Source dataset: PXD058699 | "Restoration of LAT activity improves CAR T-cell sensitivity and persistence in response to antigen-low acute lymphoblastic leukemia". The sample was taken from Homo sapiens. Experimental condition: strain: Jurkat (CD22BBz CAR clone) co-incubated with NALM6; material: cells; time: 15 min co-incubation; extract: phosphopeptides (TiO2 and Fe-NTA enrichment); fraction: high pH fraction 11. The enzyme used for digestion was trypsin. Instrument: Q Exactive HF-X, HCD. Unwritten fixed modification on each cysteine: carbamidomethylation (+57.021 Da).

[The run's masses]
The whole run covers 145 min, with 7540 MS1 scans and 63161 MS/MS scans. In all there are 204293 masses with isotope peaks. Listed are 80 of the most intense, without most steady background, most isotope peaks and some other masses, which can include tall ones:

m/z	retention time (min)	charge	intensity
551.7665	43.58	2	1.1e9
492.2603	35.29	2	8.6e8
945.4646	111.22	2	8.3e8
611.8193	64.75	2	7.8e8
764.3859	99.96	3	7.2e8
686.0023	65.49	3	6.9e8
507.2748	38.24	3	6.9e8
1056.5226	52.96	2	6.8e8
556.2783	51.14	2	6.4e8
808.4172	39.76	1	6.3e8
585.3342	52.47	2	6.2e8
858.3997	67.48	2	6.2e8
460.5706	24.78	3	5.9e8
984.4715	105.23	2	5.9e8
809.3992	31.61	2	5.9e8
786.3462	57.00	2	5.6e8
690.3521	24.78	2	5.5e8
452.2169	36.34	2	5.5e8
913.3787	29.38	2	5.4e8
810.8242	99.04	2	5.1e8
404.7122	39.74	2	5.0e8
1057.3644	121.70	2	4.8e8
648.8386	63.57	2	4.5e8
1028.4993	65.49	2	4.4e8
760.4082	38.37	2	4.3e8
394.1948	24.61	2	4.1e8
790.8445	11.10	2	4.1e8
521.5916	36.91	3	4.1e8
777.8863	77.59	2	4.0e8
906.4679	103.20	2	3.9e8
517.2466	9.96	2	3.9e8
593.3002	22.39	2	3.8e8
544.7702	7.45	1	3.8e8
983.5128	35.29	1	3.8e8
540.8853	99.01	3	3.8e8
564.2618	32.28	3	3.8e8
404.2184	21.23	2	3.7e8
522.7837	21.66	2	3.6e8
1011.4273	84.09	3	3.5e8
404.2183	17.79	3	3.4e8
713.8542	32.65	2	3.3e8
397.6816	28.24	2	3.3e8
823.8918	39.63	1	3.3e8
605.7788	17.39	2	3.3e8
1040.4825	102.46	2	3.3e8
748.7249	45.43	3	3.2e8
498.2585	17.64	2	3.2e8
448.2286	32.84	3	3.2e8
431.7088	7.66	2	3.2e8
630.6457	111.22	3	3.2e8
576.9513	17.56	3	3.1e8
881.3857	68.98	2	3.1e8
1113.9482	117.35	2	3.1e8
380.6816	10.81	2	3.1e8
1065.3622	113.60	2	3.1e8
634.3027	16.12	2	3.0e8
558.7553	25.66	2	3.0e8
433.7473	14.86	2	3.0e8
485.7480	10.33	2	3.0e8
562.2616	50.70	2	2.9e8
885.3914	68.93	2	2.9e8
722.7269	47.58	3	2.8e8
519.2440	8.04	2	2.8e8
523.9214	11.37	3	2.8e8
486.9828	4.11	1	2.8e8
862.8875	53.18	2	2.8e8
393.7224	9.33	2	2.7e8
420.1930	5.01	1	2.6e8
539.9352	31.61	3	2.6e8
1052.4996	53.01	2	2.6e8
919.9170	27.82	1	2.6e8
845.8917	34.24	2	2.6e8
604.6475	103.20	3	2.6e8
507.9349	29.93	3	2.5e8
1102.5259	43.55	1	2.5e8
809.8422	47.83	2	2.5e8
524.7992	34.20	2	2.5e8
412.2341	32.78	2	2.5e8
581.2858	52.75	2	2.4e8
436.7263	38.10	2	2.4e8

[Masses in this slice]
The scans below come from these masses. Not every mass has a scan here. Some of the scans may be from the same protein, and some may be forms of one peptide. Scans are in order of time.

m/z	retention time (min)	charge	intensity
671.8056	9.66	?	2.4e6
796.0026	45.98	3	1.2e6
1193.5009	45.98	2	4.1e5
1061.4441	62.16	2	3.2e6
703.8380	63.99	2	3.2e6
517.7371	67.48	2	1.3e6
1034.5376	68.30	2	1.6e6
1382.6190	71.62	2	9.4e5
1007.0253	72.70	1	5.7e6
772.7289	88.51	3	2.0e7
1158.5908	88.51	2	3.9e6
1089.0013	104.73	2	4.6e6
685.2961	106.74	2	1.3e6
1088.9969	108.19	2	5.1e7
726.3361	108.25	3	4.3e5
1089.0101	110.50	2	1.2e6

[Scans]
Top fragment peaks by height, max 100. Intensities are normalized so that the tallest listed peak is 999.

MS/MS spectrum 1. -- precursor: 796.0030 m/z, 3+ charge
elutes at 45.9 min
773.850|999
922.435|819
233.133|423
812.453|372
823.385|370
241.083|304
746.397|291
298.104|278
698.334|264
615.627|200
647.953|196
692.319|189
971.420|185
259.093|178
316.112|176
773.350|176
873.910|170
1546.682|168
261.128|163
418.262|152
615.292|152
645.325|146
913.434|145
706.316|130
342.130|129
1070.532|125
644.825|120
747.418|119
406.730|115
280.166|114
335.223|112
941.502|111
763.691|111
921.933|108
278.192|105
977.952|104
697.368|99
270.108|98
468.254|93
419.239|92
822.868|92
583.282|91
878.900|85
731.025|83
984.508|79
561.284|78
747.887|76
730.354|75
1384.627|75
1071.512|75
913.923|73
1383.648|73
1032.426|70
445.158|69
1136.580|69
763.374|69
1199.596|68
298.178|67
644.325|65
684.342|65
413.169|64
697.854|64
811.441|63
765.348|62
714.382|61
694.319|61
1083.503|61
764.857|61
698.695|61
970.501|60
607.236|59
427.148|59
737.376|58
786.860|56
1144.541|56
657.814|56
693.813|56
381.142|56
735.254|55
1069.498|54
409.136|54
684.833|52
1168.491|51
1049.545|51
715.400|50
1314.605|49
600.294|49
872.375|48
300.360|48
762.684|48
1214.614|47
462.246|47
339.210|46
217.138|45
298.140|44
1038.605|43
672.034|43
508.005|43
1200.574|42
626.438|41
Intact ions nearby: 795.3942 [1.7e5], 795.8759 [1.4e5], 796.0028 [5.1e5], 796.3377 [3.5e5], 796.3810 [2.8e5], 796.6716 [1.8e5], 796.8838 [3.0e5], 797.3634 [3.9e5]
Rank 1: EGEEPTVYS(+79.97)DEEEPK(+4.03)DESAR(+6.02), probability 98%
Protein: Membrane-associated progesterone receptor component 1 (PGRMC1, O00264)
What each peak is: [(773.85, "y13-H3PO4^2"), (922.44, "y16-H3PO4^2"), (812.45, "y7"), (823.39, "y14-H3PO4^2"), (241.08, "EE-H2O internal"), (298.10, "b3-H2O"), (692.32, "y12-H3PO4^2"), (971.42, "y16^2"), (259.09, "EE internal"), (316.11, "b3"), (873.91, "y15-H3PO4^2"), (1546.68, "y13-H3PO4"), (1070.53, "y9"), (406.73, "y7^2"), (280.17, "PTV-H2O internal"), (941.50, "y8"), (468.25, "y4"), (583.28, "y5"), (561.28, "PK(+4.03)DES internal"), (1383.65, "y12-H3PO4"), (445.16, "b4"), (1199.60, "y10"), (298.18, "PTV internal"), (413.17, "GEEP internal"), (427.15, "b4-H2O"), (657.81, "y11^2"), (715.40, "y6"), (1314.61, "y11"), (600.29, "y10^2"), (872.38, "y14^2"), (462.25, "y8-H2O^2"), (339.21, "y3")]

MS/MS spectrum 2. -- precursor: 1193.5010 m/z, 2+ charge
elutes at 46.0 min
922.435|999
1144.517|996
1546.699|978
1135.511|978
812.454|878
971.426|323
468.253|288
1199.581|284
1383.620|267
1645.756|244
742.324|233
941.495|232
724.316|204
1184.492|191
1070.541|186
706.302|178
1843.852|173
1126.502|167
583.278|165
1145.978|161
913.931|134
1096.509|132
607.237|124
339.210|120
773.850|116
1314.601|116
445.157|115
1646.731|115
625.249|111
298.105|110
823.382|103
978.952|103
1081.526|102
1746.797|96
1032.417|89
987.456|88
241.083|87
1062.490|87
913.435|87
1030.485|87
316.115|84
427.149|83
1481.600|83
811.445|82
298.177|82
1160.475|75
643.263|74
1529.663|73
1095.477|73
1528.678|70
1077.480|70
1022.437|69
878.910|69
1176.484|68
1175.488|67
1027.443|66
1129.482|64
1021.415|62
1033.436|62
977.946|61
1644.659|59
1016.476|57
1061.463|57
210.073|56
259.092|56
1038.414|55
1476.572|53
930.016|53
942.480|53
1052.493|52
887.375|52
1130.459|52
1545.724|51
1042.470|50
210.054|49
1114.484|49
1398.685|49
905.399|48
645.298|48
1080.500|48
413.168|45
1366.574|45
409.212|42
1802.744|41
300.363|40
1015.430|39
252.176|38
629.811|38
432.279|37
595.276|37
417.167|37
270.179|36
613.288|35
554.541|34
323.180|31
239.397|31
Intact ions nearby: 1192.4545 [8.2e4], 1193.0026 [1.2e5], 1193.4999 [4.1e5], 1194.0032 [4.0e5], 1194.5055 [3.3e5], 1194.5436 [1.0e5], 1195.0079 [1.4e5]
Same neutral mass as scan 1, at another charge and at about the same time. Recurring here: that scan's y4, y5, y7, y8, y9, y10, y11 and y16^2.
Rank 1: EGEEPTVYS(+79.97)DEEEPK(+4.03)DESAR(+6.02), probability 98%
Protein: Membrane-associated progesterone receptor component 1 (PGRMC1, O00264)
What each peak is: [(922.44, "y16-H3PO4^2"), (1144.52, "prec-H3PO4^2"), (1546.70, "y13-H3PO4"), (812.45, "y7"), (971.43, "y16^2"), (468.25, "y4"), (1199.58, "y10"), (1383.62, "y12-H3PO4"), (1645.76, "y14-H3PO4"), (742.32, "b7"), (941.50, "y8"), (724.32, "b7-H2O"), (1184.49, "prec-H2O^2"), (1070.54, "y9"), (1843.85, "y16-H3PO4"), (583.28, "y5"), (339.21, "y3"), (773.85, "y13-H3PO4^2"), (1314.60, "y11"), (445.16, "b4"), (625.25, "b6-H2O"), (298.11, "b3-H2O"), (823.38, "y14-H3PO4^2"), (1746.80, "y15-H3PO4"), (241.08, "EE-H2O internal"), (316.12, "b3"), (427.15, "b4-H2O"), (1481.60, "y12"), (298.18, "PTV internal"), (643.26, "b6"), (1027.44, "y17-NH3^2"), (1644.66, "y13"), (259.09, "EE internal"), (1476.57, "b13-H3PO4"), (887.38, "b8-H2O"), (905.40, "b8"), (413.17, "GEEP internal"), (252.18, "y2")]

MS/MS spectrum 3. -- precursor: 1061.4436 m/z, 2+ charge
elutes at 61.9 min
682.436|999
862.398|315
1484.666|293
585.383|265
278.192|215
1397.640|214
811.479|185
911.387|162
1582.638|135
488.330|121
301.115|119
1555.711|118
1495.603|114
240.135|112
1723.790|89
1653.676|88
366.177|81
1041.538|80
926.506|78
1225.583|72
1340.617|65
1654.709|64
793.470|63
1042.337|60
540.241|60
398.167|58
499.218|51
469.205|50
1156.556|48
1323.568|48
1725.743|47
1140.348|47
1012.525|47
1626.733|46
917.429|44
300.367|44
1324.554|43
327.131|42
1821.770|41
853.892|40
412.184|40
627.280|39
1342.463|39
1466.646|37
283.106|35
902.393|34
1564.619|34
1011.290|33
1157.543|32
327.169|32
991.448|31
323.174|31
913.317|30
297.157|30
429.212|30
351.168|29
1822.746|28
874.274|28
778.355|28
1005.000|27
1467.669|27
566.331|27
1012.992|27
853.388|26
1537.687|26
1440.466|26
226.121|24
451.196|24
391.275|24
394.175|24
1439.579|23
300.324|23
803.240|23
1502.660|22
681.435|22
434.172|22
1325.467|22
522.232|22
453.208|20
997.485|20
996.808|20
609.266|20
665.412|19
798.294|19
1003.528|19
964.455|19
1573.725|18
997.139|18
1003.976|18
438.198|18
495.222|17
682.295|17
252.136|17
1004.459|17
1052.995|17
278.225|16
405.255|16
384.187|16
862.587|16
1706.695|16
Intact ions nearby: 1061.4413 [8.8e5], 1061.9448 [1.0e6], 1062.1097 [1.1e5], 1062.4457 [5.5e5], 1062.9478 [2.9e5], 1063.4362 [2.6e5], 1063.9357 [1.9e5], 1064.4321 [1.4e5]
Rank 1: GDQPAASGDS(+79.97)DDDEPPPLPR(+6.02), probability 99%
Protein: Membrane-associated progesterone receptor component 1 (PGRMC1, O00264)
What each peak is: [(682.44, "y6"), (862.40, "y17-H3PO4^2"), (1484.67, "y14-H3PO4"), (585.38, "y5"), (278.19, "y2"), (1397.64, "y13-H3PO4"), (811.48, "y7"), (911.39, "y17^2"), (1582.64, "y14"), (488.33, "y4"), (301.12, "b3"), (1555.71, "y15-H3PO4"), (1495.60, "y13"), (240.14, "PAA internal"), (1723.79, "y17-H3PO4"), (1653.68, "y15"), (1041.54, "y9"), (926.51, "y8"), (1225.58, "y11-H3PO4"), (1340.62, "y12-H3PO4"), (793.47, "y7-H2O"), (540.24, "b6"), (398.17, "b4"), (499.22, "PAASGD internal"), (469.21, "b5"), (1156.56, "y10"), (1323.57, "y11"), (1626.73, "y16-H3PO4"), (1821.77, "y17"), (412.18, "DQPA internal"), (627.28, "b7"), (1342.46, "b14-H3PO4"), (283.11, "b3-H2O"), (1564.62, "y14-H2O"), (327.17, "PAAS internal"), (297.16, "QPA internal"), (778.36, "y15-H3PO4^2"), (226.12, "QP internal"), (451.20, "b5-H2O"), (391.28, "y3"), (522.23, "b6-H2O"), (609.27, "b7-H2O"), (665.41, "y6-NH3"), (384.19, "PAASG internal"), (1706.70, "y16-H2O")]

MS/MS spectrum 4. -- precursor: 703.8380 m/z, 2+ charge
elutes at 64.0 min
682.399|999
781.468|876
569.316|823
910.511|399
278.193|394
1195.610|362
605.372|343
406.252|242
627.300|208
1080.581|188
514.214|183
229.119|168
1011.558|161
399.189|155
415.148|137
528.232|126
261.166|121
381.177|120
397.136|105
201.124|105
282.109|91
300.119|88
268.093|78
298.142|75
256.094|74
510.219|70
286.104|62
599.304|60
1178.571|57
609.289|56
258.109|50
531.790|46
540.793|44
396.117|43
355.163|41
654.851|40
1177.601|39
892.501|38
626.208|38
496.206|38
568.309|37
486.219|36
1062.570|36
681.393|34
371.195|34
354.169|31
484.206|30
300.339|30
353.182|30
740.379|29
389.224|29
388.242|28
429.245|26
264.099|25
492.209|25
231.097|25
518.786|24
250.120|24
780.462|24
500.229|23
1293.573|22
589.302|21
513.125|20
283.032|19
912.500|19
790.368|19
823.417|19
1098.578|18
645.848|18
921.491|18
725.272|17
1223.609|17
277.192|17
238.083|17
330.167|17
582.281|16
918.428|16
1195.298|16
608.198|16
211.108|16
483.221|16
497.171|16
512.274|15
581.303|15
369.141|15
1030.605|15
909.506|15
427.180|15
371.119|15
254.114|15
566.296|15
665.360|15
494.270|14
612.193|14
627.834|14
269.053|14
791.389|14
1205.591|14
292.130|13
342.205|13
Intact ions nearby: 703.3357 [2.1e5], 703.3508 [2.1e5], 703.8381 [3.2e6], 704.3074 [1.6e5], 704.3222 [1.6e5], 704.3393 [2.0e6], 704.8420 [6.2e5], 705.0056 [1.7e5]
Rank 1: IDS(+79.97)TEVIYQPR(+6.02), probability 99%
Protein: Serine/threonine-protein kinase STK11 (STK11, Q15831)
What each peak is: [(682.40, "y5"), (781.47, "y6"), (569.32, "y4"), (910.51, "y7"), (278.19, "y2"), (1195.61, "y10-H3PO4"), (406.25, "y3"), (627.30, "b6-H3PO4"), (1080.58, "y9-H3PO4"), (229.12, "b2"), (1011.56, "y8"), (399.19, "b4-H3PO4"), (528.23, "b5-H3PO4"), (261.17, "y2-NH3"), (201.12, "a2"), (298.14, "b3-H3PO4"), (540.79, "y9-H3PO4^2"), (396.12, "b3"), (654.85, "prec-H3PO4^2"), (892.50, "y7-H2O"), (626.21, "b5"), (740.38, "b7-H3PO4"), (389.22, "y3-NH3"), (388.24, "y3-H2O"), (231.10, "TE internal"), (513.13, "DS(+79.97)TE internal"), (283.03, "DS(+79.97) internal"), (725.27, "b6"), (330.17, "TEV internal"), (608.20, "b5-H2O"), (211.11, "b2-H2O"), (269.05, "S(+79.97)T internal"), (292.13, "YQ internal"), (342.21, "EVI internal")]

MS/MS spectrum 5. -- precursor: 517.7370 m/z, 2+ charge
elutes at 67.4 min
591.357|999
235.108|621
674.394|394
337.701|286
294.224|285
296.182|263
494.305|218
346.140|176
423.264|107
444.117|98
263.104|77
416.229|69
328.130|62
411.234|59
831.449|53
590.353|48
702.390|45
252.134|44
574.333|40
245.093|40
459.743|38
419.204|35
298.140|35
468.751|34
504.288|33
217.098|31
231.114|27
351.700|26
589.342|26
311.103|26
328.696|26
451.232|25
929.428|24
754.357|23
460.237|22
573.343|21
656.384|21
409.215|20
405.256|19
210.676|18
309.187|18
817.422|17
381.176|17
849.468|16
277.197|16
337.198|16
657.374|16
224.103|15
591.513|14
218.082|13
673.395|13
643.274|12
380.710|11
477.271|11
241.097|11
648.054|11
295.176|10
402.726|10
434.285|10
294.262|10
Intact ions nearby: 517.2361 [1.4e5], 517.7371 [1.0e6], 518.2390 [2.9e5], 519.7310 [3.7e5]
Rank 1: DFT(+79.97)PAELR(+6.02), probability 99%
Protein: Membrane-associated progesterone receptor component 1 (PGRMC1, O00264)
What each peak is: [(591.36, "y5"), (235.11, "a2"), (674.39, "y6-H3PO4"), (337.70, "y6-H3PO4^2"), (294.22, "y2"), (296.18, "y5^2"), (494.31, "y4"), (346.14, "b3-H3PO4"), (423.26, "y3"), (444.12, "b3"), (263.10, "b2"), (411.23, "y7-H3PO4^2"), (574.33, "y5-NH3"), (245.09, "b2-H2O"), (298.14, "PAE internal"), (468.75, "prec-H3PO4^2"), (754.36, "y6-H2O"), (573.34, "y5-H2O"), (405.26, "y3-H2O"), (277.20, "y2-NH3"), (643.27, "b6-H3PO4"), (477.27, "y4-NH3")]

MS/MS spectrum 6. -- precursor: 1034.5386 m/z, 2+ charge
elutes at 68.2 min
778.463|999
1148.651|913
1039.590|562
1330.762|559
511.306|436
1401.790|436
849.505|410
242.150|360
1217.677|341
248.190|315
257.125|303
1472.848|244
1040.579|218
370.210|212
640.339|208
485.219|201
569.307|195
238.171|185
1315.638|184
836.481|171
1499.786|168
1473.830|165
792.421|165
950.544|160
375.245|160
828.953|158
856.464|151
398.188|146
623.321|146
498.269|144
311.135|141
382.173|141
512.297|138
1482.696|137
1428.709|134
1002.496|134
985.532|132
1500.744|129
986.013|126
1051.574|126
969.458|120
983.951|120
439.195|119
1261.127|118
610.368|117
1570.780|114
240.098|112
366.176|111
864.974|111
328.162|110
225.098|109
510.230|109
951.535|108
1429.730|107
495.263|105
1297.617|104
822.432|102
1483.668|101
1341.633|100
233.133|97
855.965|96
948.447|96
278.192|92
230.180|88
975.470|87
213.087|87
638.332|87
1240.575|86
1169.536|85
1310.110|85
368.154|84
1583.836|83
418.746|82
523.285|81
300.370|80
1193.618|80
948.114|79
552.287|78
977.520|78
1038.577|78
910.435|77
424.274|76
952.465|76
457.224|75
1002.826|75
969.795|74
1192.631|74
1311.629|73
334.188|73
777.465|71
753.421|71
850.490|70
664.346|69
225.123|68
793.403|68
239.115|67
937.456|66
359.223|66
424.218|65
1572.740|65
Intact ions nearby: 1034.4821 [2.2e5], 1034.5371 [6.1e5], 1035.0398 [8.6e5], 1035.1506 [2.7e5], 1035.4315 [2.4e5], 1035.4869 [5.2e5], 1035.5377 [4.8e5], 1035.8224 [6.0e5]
Rank 1: LQQQAALS(+79.97)PTTAPAVSSVSK(+4.03), probability 99%
Protein: Transcriptional repressor p66-beta (GATAD2B, Q8WXI9)
What each peak is: [(778.46, "y8"), (1148.65, "y12"), (1330.76, "y14-H3PO4"), (511.31, "y5"), (1401.79, "y15-H3PO4"), (849.51, "y9"), (242.15, "b2"), (1217.68, "y13-H3PO4"), (257.13, "QQ internal"), (1472.85, "y16-H3PO4"), (370.21, "b3"), (640.34, "b6"), (569.31, "b5"), (238.17, "y2"), (1315.64, "y13"), (1499.79, "y15"), (950.54, "y10"), (623.32, "b6-NH3"), (498.27, "b4"), (1428.71, "y14"), (985.53, "prec-H3PO4^2"), (1051.57, "y11"), (610.37, "y6"), (1570.78, "y16"), (864.97, "y18-H3PO4^2"), (328.16, "QQA internal"), (1297.62, "y13-H2O"), (822.43, "b8-H3PO4"), (552.29, "b5-NH3"), (424.27, "y4"), (1192.63, "b12-H3PO4"), (753.42, "b7"), (225.12, "b2-NH3")]

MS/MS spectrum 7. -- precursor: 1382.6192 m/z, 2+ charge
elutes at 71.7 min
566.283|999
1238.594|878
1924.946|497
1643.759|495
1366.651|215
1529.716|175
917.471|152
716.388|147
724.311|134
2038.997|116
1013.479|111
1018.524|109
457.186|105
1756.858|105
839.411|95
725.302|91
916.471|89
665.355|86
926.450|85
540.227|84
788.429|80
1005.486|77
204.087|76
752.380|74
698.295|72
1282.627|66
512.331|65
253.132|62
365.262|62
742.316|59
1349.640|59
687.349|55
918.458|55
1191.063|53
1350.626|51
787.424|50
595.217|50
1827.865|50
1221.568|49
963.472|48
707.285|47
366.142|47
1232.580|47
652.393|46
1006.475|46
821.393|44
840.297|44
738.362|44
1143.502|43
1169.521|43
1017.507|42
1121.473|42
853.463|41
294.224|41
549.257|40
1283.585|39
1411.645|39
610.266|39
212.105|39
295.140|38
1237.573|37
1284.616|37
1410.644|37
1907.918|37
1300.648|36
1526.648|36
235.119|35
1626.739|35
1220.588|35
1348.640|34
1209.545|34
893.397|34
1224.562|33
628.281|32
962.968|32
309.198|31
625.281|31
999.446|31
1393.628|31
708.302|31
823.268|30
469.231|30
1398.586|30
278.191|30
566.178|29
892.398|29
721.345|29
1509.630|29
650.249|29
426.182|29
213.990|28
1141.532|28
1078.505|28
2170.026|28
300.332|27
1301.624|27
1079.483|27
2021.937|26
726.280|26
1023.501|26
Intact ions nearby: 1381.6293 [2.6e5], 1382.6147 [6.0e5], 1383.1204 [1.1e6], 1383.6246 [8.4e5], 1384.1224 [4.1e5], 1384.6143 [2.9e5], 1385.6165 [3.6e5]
Rank 1: TTT(+79.97)PNMNPAINYQPQSSSSVPCQR(+6.02), probability 95%
Protein: Transcriptional repressor p66-beta (GATAD2B, Q8WXI9)
What each peak is: [(566.28, "y4"), (1238.59, "y11"), (1924.95, "y17"), (1643.76, "y14"), (1366.65, "y12"), (1529.72, "y13"), (2039.00, "y18"), (1013.48, "y9"), (457.19, "PNMN internal"), (1756.86, "y15"), (839.41, "y7"), (665.36, "y5"), (926.45, "y8"), (752.38, "y6"), (742.32, "b7-H3PO4"), (1349.64, "y12-NH3"), (687.35, "PAINYQ internal"), (1191.06, "y21^2"), (595.22, "b5"), (1827.87, "y16"), (1221.57, "y11-NH3"), (963.47, "y17^2 M+1"), (1232.58, "y22-H3PO4^2"), (821.39, "y7-H2O"), (840.30, "b7"), (1121.47, "b10"), (549.26, "y4-NH3"), (212.11, "PN internal"), (1907.92, "y17-NH3"), (1526.65, "b13"), (1626.74, "y14-NH3"), (1220.59, "y11-H2O"), (1348.64, "y12-H2O"), (628.28, "b6-H3PO4"), (962.97, "y17^2"), (309.20, "y2"), (625.28, "PNMNPA internal"), (823.27, "b7-NH3"), (469.23, "y3"), (1398.59, "b12"), (1509.63, "b13-NH3"), (1141.53, "y10"), (2170.03, "y19"), (2021.94, "y18-NH3"), (1023.50, "b10-H3PO4")]

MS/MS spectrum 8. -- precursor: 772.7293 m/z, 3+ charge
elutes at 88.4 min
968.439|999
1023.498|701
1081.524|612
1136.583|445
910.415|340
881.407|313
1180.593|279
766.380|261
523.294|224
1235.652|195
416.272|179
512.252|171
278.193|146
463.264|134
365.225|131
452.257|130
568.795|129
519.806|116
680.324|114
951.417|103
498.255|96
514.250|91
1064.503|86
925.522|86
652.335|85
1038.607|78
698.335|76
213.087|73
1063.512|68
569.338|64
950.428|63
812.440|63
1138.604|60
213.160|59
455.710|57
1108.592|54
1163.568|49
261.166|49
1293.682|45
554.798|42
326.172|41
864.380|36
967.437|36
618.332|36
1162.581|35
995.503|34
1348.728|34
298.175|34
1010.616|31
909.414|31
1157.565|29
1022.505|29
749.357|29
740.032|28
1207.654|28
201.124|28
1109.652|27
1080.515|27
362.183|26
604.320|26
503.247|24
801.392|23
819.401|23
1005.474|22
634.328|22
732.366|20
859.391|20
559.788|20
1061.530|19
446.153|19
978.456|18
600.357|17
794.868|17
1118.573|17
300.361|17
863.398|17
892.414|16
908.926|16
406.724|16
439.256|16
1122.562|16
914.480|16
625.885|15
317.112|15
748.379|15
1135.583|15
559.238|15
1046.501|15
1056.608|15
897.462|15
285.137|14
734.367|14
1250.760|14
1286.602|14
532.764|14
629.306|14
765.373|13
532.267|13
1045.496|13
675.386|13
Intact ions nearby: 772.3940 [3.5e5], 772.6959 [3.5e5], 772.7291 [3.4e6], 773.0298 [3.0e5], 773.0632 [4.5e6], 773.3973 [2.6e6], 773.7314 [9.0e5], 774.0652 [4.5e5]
Rank 1: GR(+6.02)LT(+79.97)PSPDIIVLSDNEASSPR(+6.02), probability 98%
Protein: Transcriptional repressor p66-beta (GATAD2B, Q8WXI9)
What each peak is: [(968.44, "y9"), (1023.50, "b9"), (1081.52, "y10"), (1136.58, "b10"), (910.42, "b8"), (881.41, "y8"), (1180.59, "y11"), (766.38, "y7"), (523.29, "y5"), (1235.65, "b11"), (416.27, "b4-H3PO4"), (512.25, "b9^2"), (278.19, "y2"), (463.26, "b9-H3PO4^2"), (365.23, "y3"), (452.26, "y4"), (568.80, "b10^2"), (519.81, "b10-H3PO4^2"), (680.32, "b6-H2O"), (951.42, "y9-NH3"), (514.25, "b4"), (1064.50, "y10-NH3"), (925.52, "b9-H3PO4"), (652.34, "y6"), (1038.61, "b10-H3PO4"), (698.34, "b6"), (213.09, "PD internal"), (1063.51, "y10-H2O"), (569.34, "b11-H3PO4^2"), (950.43, "y9-H2O"), (812.44, "b8-H3PO4"), (213.16, "IV internal"), (455.71, "b8^2"), (1108.59, "a10"), (1163.57, "y11-NH3"), (261.17, "y2-NH3"), (1293.68, "y12"), (326.17, "PDI internal"), (864.38, "y8-NH3"), (618.33, "b11^2"), (1162.58, "y11-H2O"), (995.50, "a9"), (1348.73, "b12"), (749.36, "y7-NH3"), (1207.65, "a11"), (201.12, "LS internal"), (503.25, "b9-H2O^2"), (634.33, "y6-H2O"), (559.79, "b10-H2O^2"), (446.15, "SDNE internal"), (600.36, "b6-H3PO4"), (1118.57, "b10-H2O"), (863.40, "y8-H2O"), (406.72, "b8-H3PO4^2"), (439.26, "PDII internal"), (625.89, "b12-H3PO4^2"), (317.11, "SDN internal"), (1250.76, "b12-H3PO4")]

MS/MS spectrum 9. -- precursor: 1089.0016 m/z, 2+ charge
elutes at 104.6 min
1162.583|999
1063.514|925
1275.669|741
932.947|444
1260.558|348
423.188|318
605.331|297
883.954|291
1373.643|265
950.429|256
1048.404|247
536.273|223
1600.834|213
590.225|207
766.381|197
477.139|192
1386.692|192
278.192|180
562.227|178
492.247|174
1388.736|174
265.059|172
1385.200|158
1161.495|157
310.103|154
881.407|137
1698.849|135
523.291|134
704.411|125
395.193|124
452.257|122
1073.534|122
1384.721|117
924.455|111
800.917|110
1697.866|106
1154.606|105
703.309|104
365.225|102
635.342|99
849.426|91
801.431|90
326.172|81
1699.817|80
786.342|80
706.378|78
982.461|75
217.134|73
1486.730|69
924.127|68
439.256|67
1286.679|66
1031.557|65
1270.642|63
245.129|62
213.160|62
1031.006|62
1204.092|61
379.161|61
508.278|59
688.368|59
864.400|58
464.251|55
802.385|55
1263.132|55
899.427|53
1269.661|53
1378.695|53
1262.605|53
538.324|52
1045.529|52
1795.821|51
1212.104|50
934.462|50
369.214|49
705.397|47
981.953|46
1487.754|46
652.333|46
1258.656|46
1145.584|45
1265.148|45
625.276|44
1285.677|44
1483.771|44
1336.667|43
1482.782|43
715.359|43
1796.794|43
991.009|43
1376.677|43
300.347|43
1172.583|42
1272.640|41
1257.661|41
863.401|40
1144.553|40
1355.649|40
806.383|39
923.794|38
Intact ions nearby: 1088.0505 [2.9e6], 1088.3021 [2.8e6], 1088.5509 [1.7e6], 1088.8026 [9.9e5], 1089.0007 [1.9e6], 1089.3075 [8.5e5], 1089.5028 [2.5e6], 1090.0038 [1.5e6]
Compared with scan 8, the neutral mass is about 139.18 Da lighter. Recurring here: that scan's y2, y3, y4, y5, y6, y7 and y8.
Rank 1: LTPS(+79.97)PDIIVLS(+79.97)DNEASSPR(+6.02), probability 95%; LT(+79.97)PSPDIIVLS(+79.97)DNEASSPR(+6.02), probability 5%
Same sequence; the site is what is uncertain.
Protein: Transcriptional repressor p66-beta (GATAD2B, Q8WXI9)
What each peak is (top candidate): [(1162.58, "y11-H3PO4"), (1063.51, "y10-H3PO4"), (1275.67, "y12-H3PO4"), (932.95, "y17-H3PO4^2"), (1260.56, "y11"), (1373.64, "y12"), (950.43, "y9-H3PO4"), (1048.40, "y9"), (1600.83, "y15-H3PO4"), (590.23, "PS(+79.97)PDI internal"), (766.38, "y7"), (477.14, "PS(+79.97)PD internal"), (278.19, "y2"), (265.06, "PS(+79.97) internal"), (1161.50, "y10"), (881.41, "y8"), (523.29, "y5"), (452.26, "y4"), (800.92, "y15-H3PO4^2"), (703.31, "PS(+79.97)PDII internal"), (365.23, "y3"), (326.17, "PDI internal"), (786.34, "b7-H2O"), (706.38, "b7-H3PO4"), (1486.73, "y13"), (439.26, "PDII internal"), (213.16, "IV internal"), (899.43, "b8-H2O"), (538.32, "PDIIV internal"), (652.33, "y6"), (863.40, "y8-H2O")]

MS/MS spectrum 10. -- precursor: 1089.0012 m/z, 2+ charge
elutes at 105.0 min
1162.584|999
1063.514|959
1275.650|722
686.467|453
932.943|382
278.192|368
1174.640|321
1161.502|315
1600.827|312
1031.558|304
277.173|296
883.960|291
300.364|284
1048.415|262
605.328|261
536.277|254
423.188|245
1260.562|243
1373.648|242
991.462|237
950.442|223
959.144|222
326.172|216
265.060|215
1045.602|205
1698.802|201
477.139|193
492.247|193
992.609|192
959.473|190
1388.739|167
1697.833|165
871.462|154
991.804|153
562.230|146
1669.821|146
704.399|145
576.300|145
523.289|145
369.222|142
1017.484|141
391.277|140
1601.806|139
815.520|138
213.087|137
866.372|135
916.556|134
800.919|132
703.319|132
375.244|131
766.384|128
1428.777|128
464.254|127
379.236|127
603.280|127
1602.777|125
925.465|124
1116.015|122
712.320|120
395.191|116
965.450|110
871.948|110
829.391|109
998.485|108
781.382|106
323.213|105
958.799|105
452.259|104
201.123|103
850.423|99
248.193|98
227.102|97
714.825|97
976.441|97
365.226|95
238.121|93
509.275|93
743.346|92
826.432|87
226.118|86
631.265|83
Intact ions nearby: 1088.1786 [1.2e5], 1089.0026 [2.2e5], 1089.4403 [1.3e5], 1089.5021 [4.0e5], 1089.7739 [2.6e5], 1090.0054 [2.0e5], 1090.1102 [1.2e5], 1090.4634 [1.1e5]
Same precursor as scan 9 and at about the same time. Shared peaks include scan 9's y3, y4, y5, y7, y9, y10, y11 and y12.
Rank 1: LTPS(+79.97)PDIIVLS(+79.97)DNEASSPR(+6.02), probability 90%; LT(+79.97)PSPDIIVLS(+79.97)DNEASSPR(+6.02), probability 10%
Same sequence; the site is what is uncertain.
Protein: Transcriptional repressor p66-beta (GATAD2B, Q8WXI9)
What each peak is (top candidate): [(1162.58, "y11-H3PO4"), (1063.51, "y10-H3PO4"), (1275.65, "y12-H3PO4"), (932.94, "y17-H3PO4^2"), (278.19, "y2"), (1161.50, "y10"), (1600.83, "y15-H3PO4"), (1048.42, "y9"), (1260.56, "y11"), (1373.65, "y12"), (950.44, "y9-H3PO4"), (326.17, "PDI internal"), (1698.80, "y15"), (477.14, "PS(+79.97)PD internal"), (1388.74, "y13-H3PO4"), (523.29, "y5"), (800.92, "y15-H3PO4^2"), (766.38, "y7"), (998.49, "b9-H2O"), (452.26, "y4"), (365.23, "y3")]

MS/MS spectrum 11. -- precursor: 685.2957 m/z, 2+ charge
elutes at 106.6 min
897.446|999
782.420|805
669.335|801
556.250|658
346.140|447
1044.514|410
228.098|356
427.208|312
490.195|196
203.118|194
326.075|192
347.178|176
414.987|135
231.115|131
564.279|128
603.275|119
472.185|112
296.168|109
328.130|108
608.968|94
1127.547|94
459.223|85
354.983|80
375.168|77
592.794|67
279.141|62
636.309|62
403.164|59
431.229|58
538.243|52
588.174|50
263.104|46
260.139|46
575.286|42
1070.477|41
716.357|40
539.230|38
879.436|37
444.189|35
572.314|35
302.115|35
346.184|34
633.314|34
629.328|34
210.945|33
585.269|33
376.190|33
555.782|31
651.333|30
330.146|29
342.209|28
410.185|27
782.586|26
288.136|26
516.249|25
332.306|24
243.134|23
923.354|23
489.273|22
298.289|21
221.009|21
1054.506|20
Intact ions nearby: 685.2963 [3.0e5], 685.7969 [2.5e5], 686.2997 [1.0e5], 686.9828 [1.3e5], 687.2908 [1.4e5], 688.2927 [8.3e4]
Rank 1: SGT(+79.97)FDLLEMDR(+6.02), probability 98%
Protein: 4'-phosphopantetheine phosphatase (PANK4, Q9NVE7)
What each peak is: [(897.45, "y7"), (782.42, "y6"), (669.34, "y5"), (556.25, "y4"), (1044.51, "y8"), (228.10, "b3-H3PO4"), (427.21, "y3"), (490.20, "b5-H3PO4"), (326.08, "b3"), (564.28, "y9-H3PO4^2"), (603.28, "b6-H3PO4"), (296.17, "y2"), (1127.55, "y9-H3PO4"), (375.17, "b4-H3PO4"), (592.79, "y10-H3PO4^2"), (279.14, "y2-NH3"), (636.31, "prec-H3PO4^2"), (538.24, "y4-H2O"), (588.17, "b5"), (263.10, "FD internal"), (716.36, "b7-H3PO4"), (879.44, "y7-H2O"), (376.19, "FDL internal"), (410.19, "y3-NH3"), (243.13, "LE internal"), (489.27, "FDLL internal")]

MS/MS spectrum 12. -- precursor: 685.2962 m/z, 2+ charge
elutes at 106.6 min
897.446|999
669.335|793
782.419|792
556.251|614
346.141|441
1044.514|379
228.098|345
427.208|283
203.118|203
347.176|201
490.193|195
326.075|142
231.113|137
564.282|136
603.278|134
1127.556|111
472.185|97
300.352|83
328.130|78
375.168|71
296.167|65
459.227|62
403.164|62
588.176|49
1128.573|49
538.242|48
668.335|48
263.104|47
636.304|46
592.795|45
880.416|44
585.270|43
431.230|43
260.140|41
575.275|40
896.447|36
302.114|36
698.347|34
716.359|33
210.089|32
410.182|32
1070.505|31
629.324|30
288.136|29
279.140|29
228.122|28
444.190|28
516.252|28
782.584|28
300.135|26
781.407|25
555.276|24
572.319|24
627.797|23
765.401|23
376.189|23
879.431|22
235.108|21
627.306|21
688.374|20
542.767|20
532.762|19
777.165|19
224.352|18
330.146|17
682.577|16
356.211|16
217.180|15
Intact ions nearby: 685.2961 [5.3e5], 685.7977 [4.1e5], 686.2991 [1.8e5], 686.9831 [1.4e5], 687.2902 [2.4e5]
The same precursor as scan 11 and at about the same time. The peaks in common include that scan's b5, y2, y3, y4, y5, y6, y7 and y8.
Rank 1: SGT(+79.97)FDLLEMDR(+6.02), probability 98%
Protein: 4'-phosphopantetheine phosphatase (PANK4, Q9NVE7)
What each peak is: [(897.45, "y7"), (669.34, "y5"), (782.42, "y6"), (556.25, "y4"), (1044.51, "y8"), (228.10, "b3-H3PO4"), (427.21, "y3"), (490.19, "b5-H3PO4"), (326.08, "b3"), (564.28, "y9-H3PO4^2"), (603.28, "b6-H3PO4"), (1127.56, "y9-H3PO4"), (375.17, "b4-H3PO4"), (296.17, "y2"), (588.18, "b5"), (538.24, "y4-H2O"), (263.10, "FD internal"), (636.30, "prec-H3PO4^2"), (592.80, "y10-H3PO4^2"), (880.42, "y7-NH3"), (716.36, "b7-H3PO4"), (410.18, "y3-NH3"), (279.14, "y2-NH3"), (376.19, "FDL internal"), (879.43, "y7-H2O"), (235.11, "FD-CO internal")]

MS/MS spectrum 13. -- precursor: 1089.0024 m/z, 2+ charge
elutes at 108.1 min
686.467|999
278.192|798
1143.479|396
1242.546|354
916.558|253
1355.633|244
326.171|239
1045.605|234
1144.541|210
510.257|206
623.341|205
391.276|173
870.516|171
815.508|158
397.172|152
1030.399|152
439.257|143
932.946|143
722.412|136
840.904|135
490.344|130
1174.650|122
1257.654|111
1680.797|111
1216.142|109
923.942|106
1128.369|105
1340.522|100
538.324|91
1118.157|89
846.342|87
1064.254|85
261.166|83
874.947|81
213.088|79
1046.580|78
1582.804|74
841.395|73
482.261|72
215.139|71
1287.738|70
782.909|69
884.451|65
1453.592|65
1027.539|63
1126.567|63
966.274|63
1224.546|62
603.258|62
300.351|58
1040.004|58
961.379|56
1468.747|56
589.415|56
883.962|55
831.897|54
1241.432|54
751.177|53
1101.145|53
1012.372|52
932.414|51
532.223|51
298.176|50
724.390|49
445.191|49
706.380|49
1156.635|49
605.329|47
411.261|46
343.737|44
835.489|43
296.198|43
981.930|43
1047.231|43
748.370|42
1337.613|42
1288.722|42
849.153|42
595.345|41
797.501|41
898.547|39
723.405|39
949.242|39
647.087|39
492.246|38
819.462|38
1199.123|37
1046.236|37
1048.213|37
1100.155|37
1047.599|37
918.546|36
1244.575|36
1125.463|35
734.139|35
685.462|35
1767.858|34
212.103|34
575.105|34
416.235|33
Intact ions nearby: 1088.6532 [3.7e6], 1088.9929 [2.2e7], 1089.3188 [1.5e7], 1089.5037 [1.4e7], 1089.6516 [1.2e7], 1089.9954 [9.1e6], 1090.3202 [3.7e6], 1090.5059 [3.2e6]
Rank 1: LTPSPDIIVLS(+79.97)DNEASS(+79.97)PR(+6.02), probability 99%
Protein: Transcriptional repressor p66-beta (GATAD2B, Q8WXI9)
What each peak is: [(278.19, "y2"), (1143.48, "y10-H3PO4"), (1242.55, "y11-H3PO4"), (1355.63, "y12-H3PO4"), (326.17, "PDI internal"), (510.26, "PSPDI internal"), (623.34, "PSPDII internal"), (397.17, "PSPD internal"), (1030.40, "y9-H3PO4"), (439.26, "PDII internal"), (932.95, "y17-H3PO4^2"), (840.90, "y15-H3PO4^2"), (1680.80, "y15-H3PO4"), (1128.37, "y9"), (1340.52, "y11"), (538.32, "PDIIV internal"), (846.34, "y7"), (261.17, "y2-NH3"), (215.14, "b2"), (1453.59, "y12"), (603.26, "y5"), (1040.00, "prec-H3PO4^2"), (961.38, "y8"), (532.22, "y4"), (724.39, "b7"), (445.19, "y3"), (706.38, "b7-H2O"), (981.93, "y17^2"), (748.37, "y7-H3PO4"), (819.46, "b8-H2O")]

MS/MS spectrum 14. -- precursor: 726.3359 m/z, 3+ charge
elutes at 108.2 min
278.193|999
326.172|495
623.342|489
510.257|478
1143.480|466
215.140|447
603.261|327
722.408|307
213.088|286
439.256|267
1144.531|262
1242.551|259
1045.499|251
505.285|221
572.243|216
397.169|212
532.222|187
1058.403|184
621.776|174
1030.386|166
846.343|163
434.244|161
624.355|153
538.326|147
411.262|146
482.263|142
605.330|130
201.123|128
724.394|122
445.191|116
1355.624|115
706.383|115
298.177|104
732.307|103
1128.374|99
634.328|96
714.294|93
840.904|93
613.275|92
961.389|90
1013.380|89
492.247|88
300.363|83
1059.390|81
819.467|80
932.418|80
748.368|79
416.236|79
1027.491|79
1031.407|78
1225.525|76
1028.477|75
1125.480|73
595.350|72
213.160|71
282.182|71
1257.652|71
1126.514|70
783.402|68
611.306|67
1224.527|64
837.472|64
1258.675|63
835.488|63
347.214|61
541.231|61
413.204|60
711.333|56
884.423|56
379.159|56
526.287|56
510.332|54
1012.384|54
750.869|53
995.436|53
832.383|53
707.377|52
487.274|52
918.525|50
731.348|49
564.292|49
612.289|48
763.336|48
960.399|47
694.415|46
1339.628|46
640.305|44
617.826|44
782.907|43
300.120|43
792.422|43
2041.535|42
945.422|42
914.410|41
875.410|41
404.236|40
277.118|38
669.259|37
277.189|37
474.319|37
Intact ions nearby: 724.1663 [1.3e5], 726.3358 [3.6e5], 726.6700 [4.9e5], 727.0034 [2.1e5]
The same neutral mass as scan 13, in a different charge state and at about the same time. Shared peaks include that scan's b2, b7, y2, y3, y4, y5, y7 and y9.
Rank 1: LTPSPDIIVLS(+79.97)DNEASS(+79.97)PR(+6.02), probability 99%
Protein: Transcriptional repressor p66-beta (GATAD2B, Q8WXI9)
What each peak is: [(278.19, "y2"), (326.17, "PDI internal"), (623.34, "PSPDII internal"), (510.26, "PSPDI internal"), (1143.48, "y10-H3PO4"), (215.14, "b2"), (603.26, "y5"), (213.09, "PD internal"), (439.26, "PDII internal"), (1242.55, "y11-H3PO4"), (505.29, "y5-H3PO4"), (572.24, "y10-H3PO4^2"), (532.22, "y4"), (621.78, "y11-H3PO4^2"), (1030.39, "y9-H3PO4"), (846.34, "y7"), (434.24, "y4-H3PO4"), (538.33, "PDIIV internal"), (724.39, "b7"), (445.19, "y3"), (1355.62, "y12-H3PO4"), (706.38, "b7-H2O"), (732.31, "y6"), (1128.37, "y9"), (634.33, "y6-H3PO4"), (714.29, "y6-H2O"), (840.90, "y15-H3PO4^2"), (819.47, "b8-H2O"), (748.37, "y7-H3PO4"), (213.16, "IV internal"), (611.31, "b6"), (837.47, "b8"), (347.21, "y3-H3PO4"), (413.20, "SPDI internal"), (884.42, "y16-H3PO4^2"), (918.53, "b9-H2O"), (300.12, "SPD internal")]

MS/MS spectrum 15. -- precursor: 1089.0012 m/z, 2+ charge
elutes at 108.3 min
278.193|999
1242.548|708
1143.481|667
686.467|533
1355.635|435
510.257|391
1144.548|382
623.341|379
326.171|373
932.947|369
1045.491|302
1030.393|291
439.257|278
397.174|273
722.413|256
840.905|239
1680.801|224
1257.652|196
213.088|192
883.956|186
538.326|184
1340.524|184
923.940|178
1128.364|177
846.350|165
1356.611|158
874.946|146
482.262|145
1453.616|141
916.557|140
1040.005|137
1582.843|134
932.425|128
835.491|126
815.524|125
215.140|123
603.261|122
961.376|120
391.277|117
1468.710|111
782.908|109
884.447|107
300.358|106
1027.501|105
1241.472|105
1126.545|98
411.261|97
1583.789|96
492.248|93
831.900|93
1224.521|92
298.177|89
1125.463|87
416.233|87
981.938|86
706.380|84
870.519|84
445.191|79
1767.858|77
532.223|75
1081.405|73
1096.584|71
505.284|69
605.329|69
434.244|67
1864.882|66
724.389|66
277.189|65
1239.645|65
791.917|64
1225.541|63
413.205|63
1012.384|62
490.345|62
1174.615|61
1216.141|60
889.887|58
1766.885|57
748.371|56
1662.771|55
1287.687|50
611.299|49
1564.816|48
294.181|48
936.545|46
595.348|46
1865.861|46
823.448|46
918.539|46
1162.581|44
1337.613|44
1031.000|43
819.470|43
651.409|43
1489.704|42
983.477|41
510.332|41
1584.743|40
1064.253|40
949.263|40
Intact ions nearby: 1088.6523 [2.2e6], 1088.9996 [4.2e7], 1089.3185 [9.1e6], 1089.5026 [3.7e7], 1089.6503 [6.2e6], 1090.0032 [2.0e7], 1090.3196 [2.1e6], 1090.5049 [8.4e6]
The same neutral mass as scan 14, in a different charge state and at about the same time. The peaks in common include that scan's b6, b7, y2, y3, y4, y5, y7 and y9.
Rank 1: LTPSPDIIVLS(+79.97)DNEASS(+79.97)PR(+6.02), probability 98%
Protein: Transcriptional repressor p66-beta (GATAD2B, Q8WXI9)
What each peak is: [(278.19, "y2"), (1242.55, "y11-H3PO4"), (1143.48, "y10-H3PO4"), (1355.64, "y12-H3PO4"), (510.26, "PSPDI internal"), (623.34, "PSPDII internal"), (326.17, "PDI internal"), (932.95, "y17-H3PO4^2"), (1030.39, "y9-H3PO4"), (439.26, "PDII internal"), (397.17, "PSPD internal"), (840.91, "y15-H3PO4^2"), (1680.80, "y15-H3PO4"), (213.09, "PD internal"), (538.33, "PDIIV internal"), (1340.52, "y11"), (1128.36, "y9"), (846.35, "y7"), (1453.62, "y12"), (1040.01, "prec-H3PO4^2"), (215.14, "b2"), (603.26, "y5"), (961.38, "y8"), (1468.71, "y13-H3PO4"), (1241.47, "y10"), (981.94, "y17^2"), (706.38, "b7-H2O"), (445.19, "y3"), (532.22, "y4"), (505.28, "y5-H3PO4"), (434.24, "y4-H3PO4"), (1864.88, "y17-H3PO4"), (724.39, "b7"), (413.21, "SPDI internal"), (889.89, "y15^2"), (748.37, "y7-H3PO4"), (611.30, "b6"), (294.18, "b3-H2O"), (936.55, "b9"), (918.54, "b9-H2O"), (819.47, "b8-H2O"), (651.41, "PDIIVL internal"), (983.48, "y18-H3PO4^2")]

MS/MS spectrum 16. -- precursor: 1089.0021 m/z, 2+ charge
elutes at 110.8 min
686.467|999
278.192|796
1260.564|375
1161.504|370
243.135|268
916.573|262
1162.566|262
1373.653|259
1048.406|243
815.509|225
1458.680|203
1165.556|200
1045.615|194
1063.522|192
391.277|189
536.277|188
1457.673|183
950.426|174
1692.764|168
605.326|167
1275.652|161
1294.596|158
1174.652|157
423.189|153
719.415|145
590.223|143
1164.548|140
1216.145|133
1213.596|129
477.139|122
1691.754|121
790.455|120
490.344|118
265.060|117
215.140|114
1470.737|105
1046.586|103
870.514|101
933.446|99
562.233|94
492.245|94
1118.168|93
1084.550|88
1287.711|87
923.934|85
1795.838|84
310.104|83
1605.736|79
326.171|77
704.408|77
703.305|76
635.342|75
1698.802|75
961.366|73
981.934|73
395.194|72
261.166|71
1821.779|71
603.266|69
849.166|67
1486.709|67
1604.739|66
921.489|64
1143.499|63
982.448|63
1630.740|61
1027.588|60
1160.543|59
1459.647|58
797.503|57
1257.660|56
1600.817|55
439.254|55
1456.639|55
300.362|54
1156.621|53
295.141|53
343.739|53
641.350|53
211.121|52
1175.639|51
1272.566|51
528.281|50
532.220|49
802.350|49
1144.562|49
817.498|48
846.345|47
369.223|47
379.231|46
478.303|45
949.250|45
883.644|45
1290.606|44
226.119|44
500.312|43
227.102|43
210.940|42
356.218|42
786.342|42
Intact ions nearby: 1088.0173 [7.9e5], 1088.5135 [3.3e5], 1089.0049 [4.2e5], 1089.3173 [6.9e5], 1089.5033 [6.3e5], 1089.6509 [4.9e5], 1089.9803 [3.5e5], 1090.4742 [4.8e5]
Same precursor as scan 13, but 3 min later. A modification may sit on another residue here, which would move the fragments between the two sites. Shared peaks include that scan's b2, y2, y4, y5, y7, y8 and y17^2.
Rank 1: LTPS(+79.97)PDIIVLSDNEASS(+79.97)PR(+6.02), probability 95%
Protein: Transcriptional repressor p66-beta (GATAD2B, Q8WXI9)
What each peak is: [(278.19, "y2"), (1260.56, "y11"), (1161.50, "y10"), (1162.57, "y11-H3PO4"), (1373.65, "y12"), (1048.41, "y9"), (1063.52, "y10-H3PO4"), (950.43, "y9-H3PO4"), (1275.65, "y12-H3PO4"), (590.22, "PS(+79.97)PDI internal"), (477.14, "PS(+79.97)PD internal"), (215.14, "b2"), (326.17, "PDI internal"), (703.31, "PS(+79.97)PDII internal"), (1698.80, "y15"), (961.37, "y8"), (981.93, "y17^2"), (261.17, "y2-NH3"), (603.27, "y5"), (1486.71, "y13"), (1143.50, "y10-H2O"), (1600.82, "y15-H3PO4"), (439.25, "PDII internal"), (532.22, "y4"), (846.35, "y7"), (786.34, "b7-H2O")]

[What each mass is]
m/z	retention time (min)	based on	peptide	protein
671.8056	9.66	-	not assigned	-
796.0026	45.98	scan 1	EGEEPTVYS(+79.97)DEEEPK(+4.03)DESAR(+6.02)	PGRMC1
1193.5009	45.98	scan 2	EGEEPTVYS(+79.97)DEEEPK(+4.03)DESAR(+6.02)	PGRMC1
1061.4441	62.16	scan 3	GDQPAASGDS(+79.97)DDDEPPPLPR(+6.02)	PGRMC1
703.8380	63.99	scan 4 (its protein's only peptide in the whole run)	IDS(+79.97)TEVIYQPR(+6.02)	STK11 (rests on one peptide)
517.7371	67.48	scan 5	DFT(+79.97)PAELR(+6.02)	PGRMC1
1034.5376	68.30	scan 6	LQQQAALS(+79.97)PTTAPAVSSVSK(+4.03)	GATAD2B
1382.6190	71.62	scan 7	TTT(+79.97)PNMNPAINYQPQSSSSVPCQR(+6.02)	GATAD2B
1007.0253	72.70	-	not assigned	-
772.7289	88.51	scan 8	GR(+6.02)LT(+79.97)PSPDIIVLSDNEASSPR(+6.02)	GATAD2B
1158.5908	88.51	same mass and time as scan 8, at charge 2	GR(+6.02)LT(+79.97)PSPDIIVLSDNEASSPR(+6.02)	GATAD2B
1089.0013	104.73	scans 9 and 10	LTPS(+79.97)PDIIVLS(+79.97)DNEASSPR(+6.02) (site uncertain)	GATAD2B
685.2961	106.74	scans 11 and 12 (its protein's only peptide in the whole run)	SGT(+79.97)FDLLEMDR(+6.02)	PANK4 (rests on one peptide)
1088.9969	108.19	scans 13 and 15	LTPSPDIIVLS(+79.97)DNEASS(+79.97)PR(+6.02)	GATAD2B
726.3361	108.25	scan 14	LTPSPDIIVLS(+79.97)DNEASS(+79.97)PR(+6.02)	GATAD2B
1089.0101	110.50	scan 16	LTPS(+79.97)PDIIVLSDNEASS(+79.97)PR(+6.02)	GATAD2B

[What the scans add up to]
- Scans 1, 2, 3 and 5: 3 peptides of Membrane-associated progesterone receptor component 1 (PGRMC1, O00264). These scans cover residues 48-67, 72-79 and 173-192 of its 195 residues.
- Scans 6, 7, 8, 9, 10, 13, 14, 15 and 16: 4 peptides of Transcriptional repressor p66-beta (GATAD2B, Q8WXI9). These scans cover residues 117-137, 287-310 and 479-498 of its 593 residues.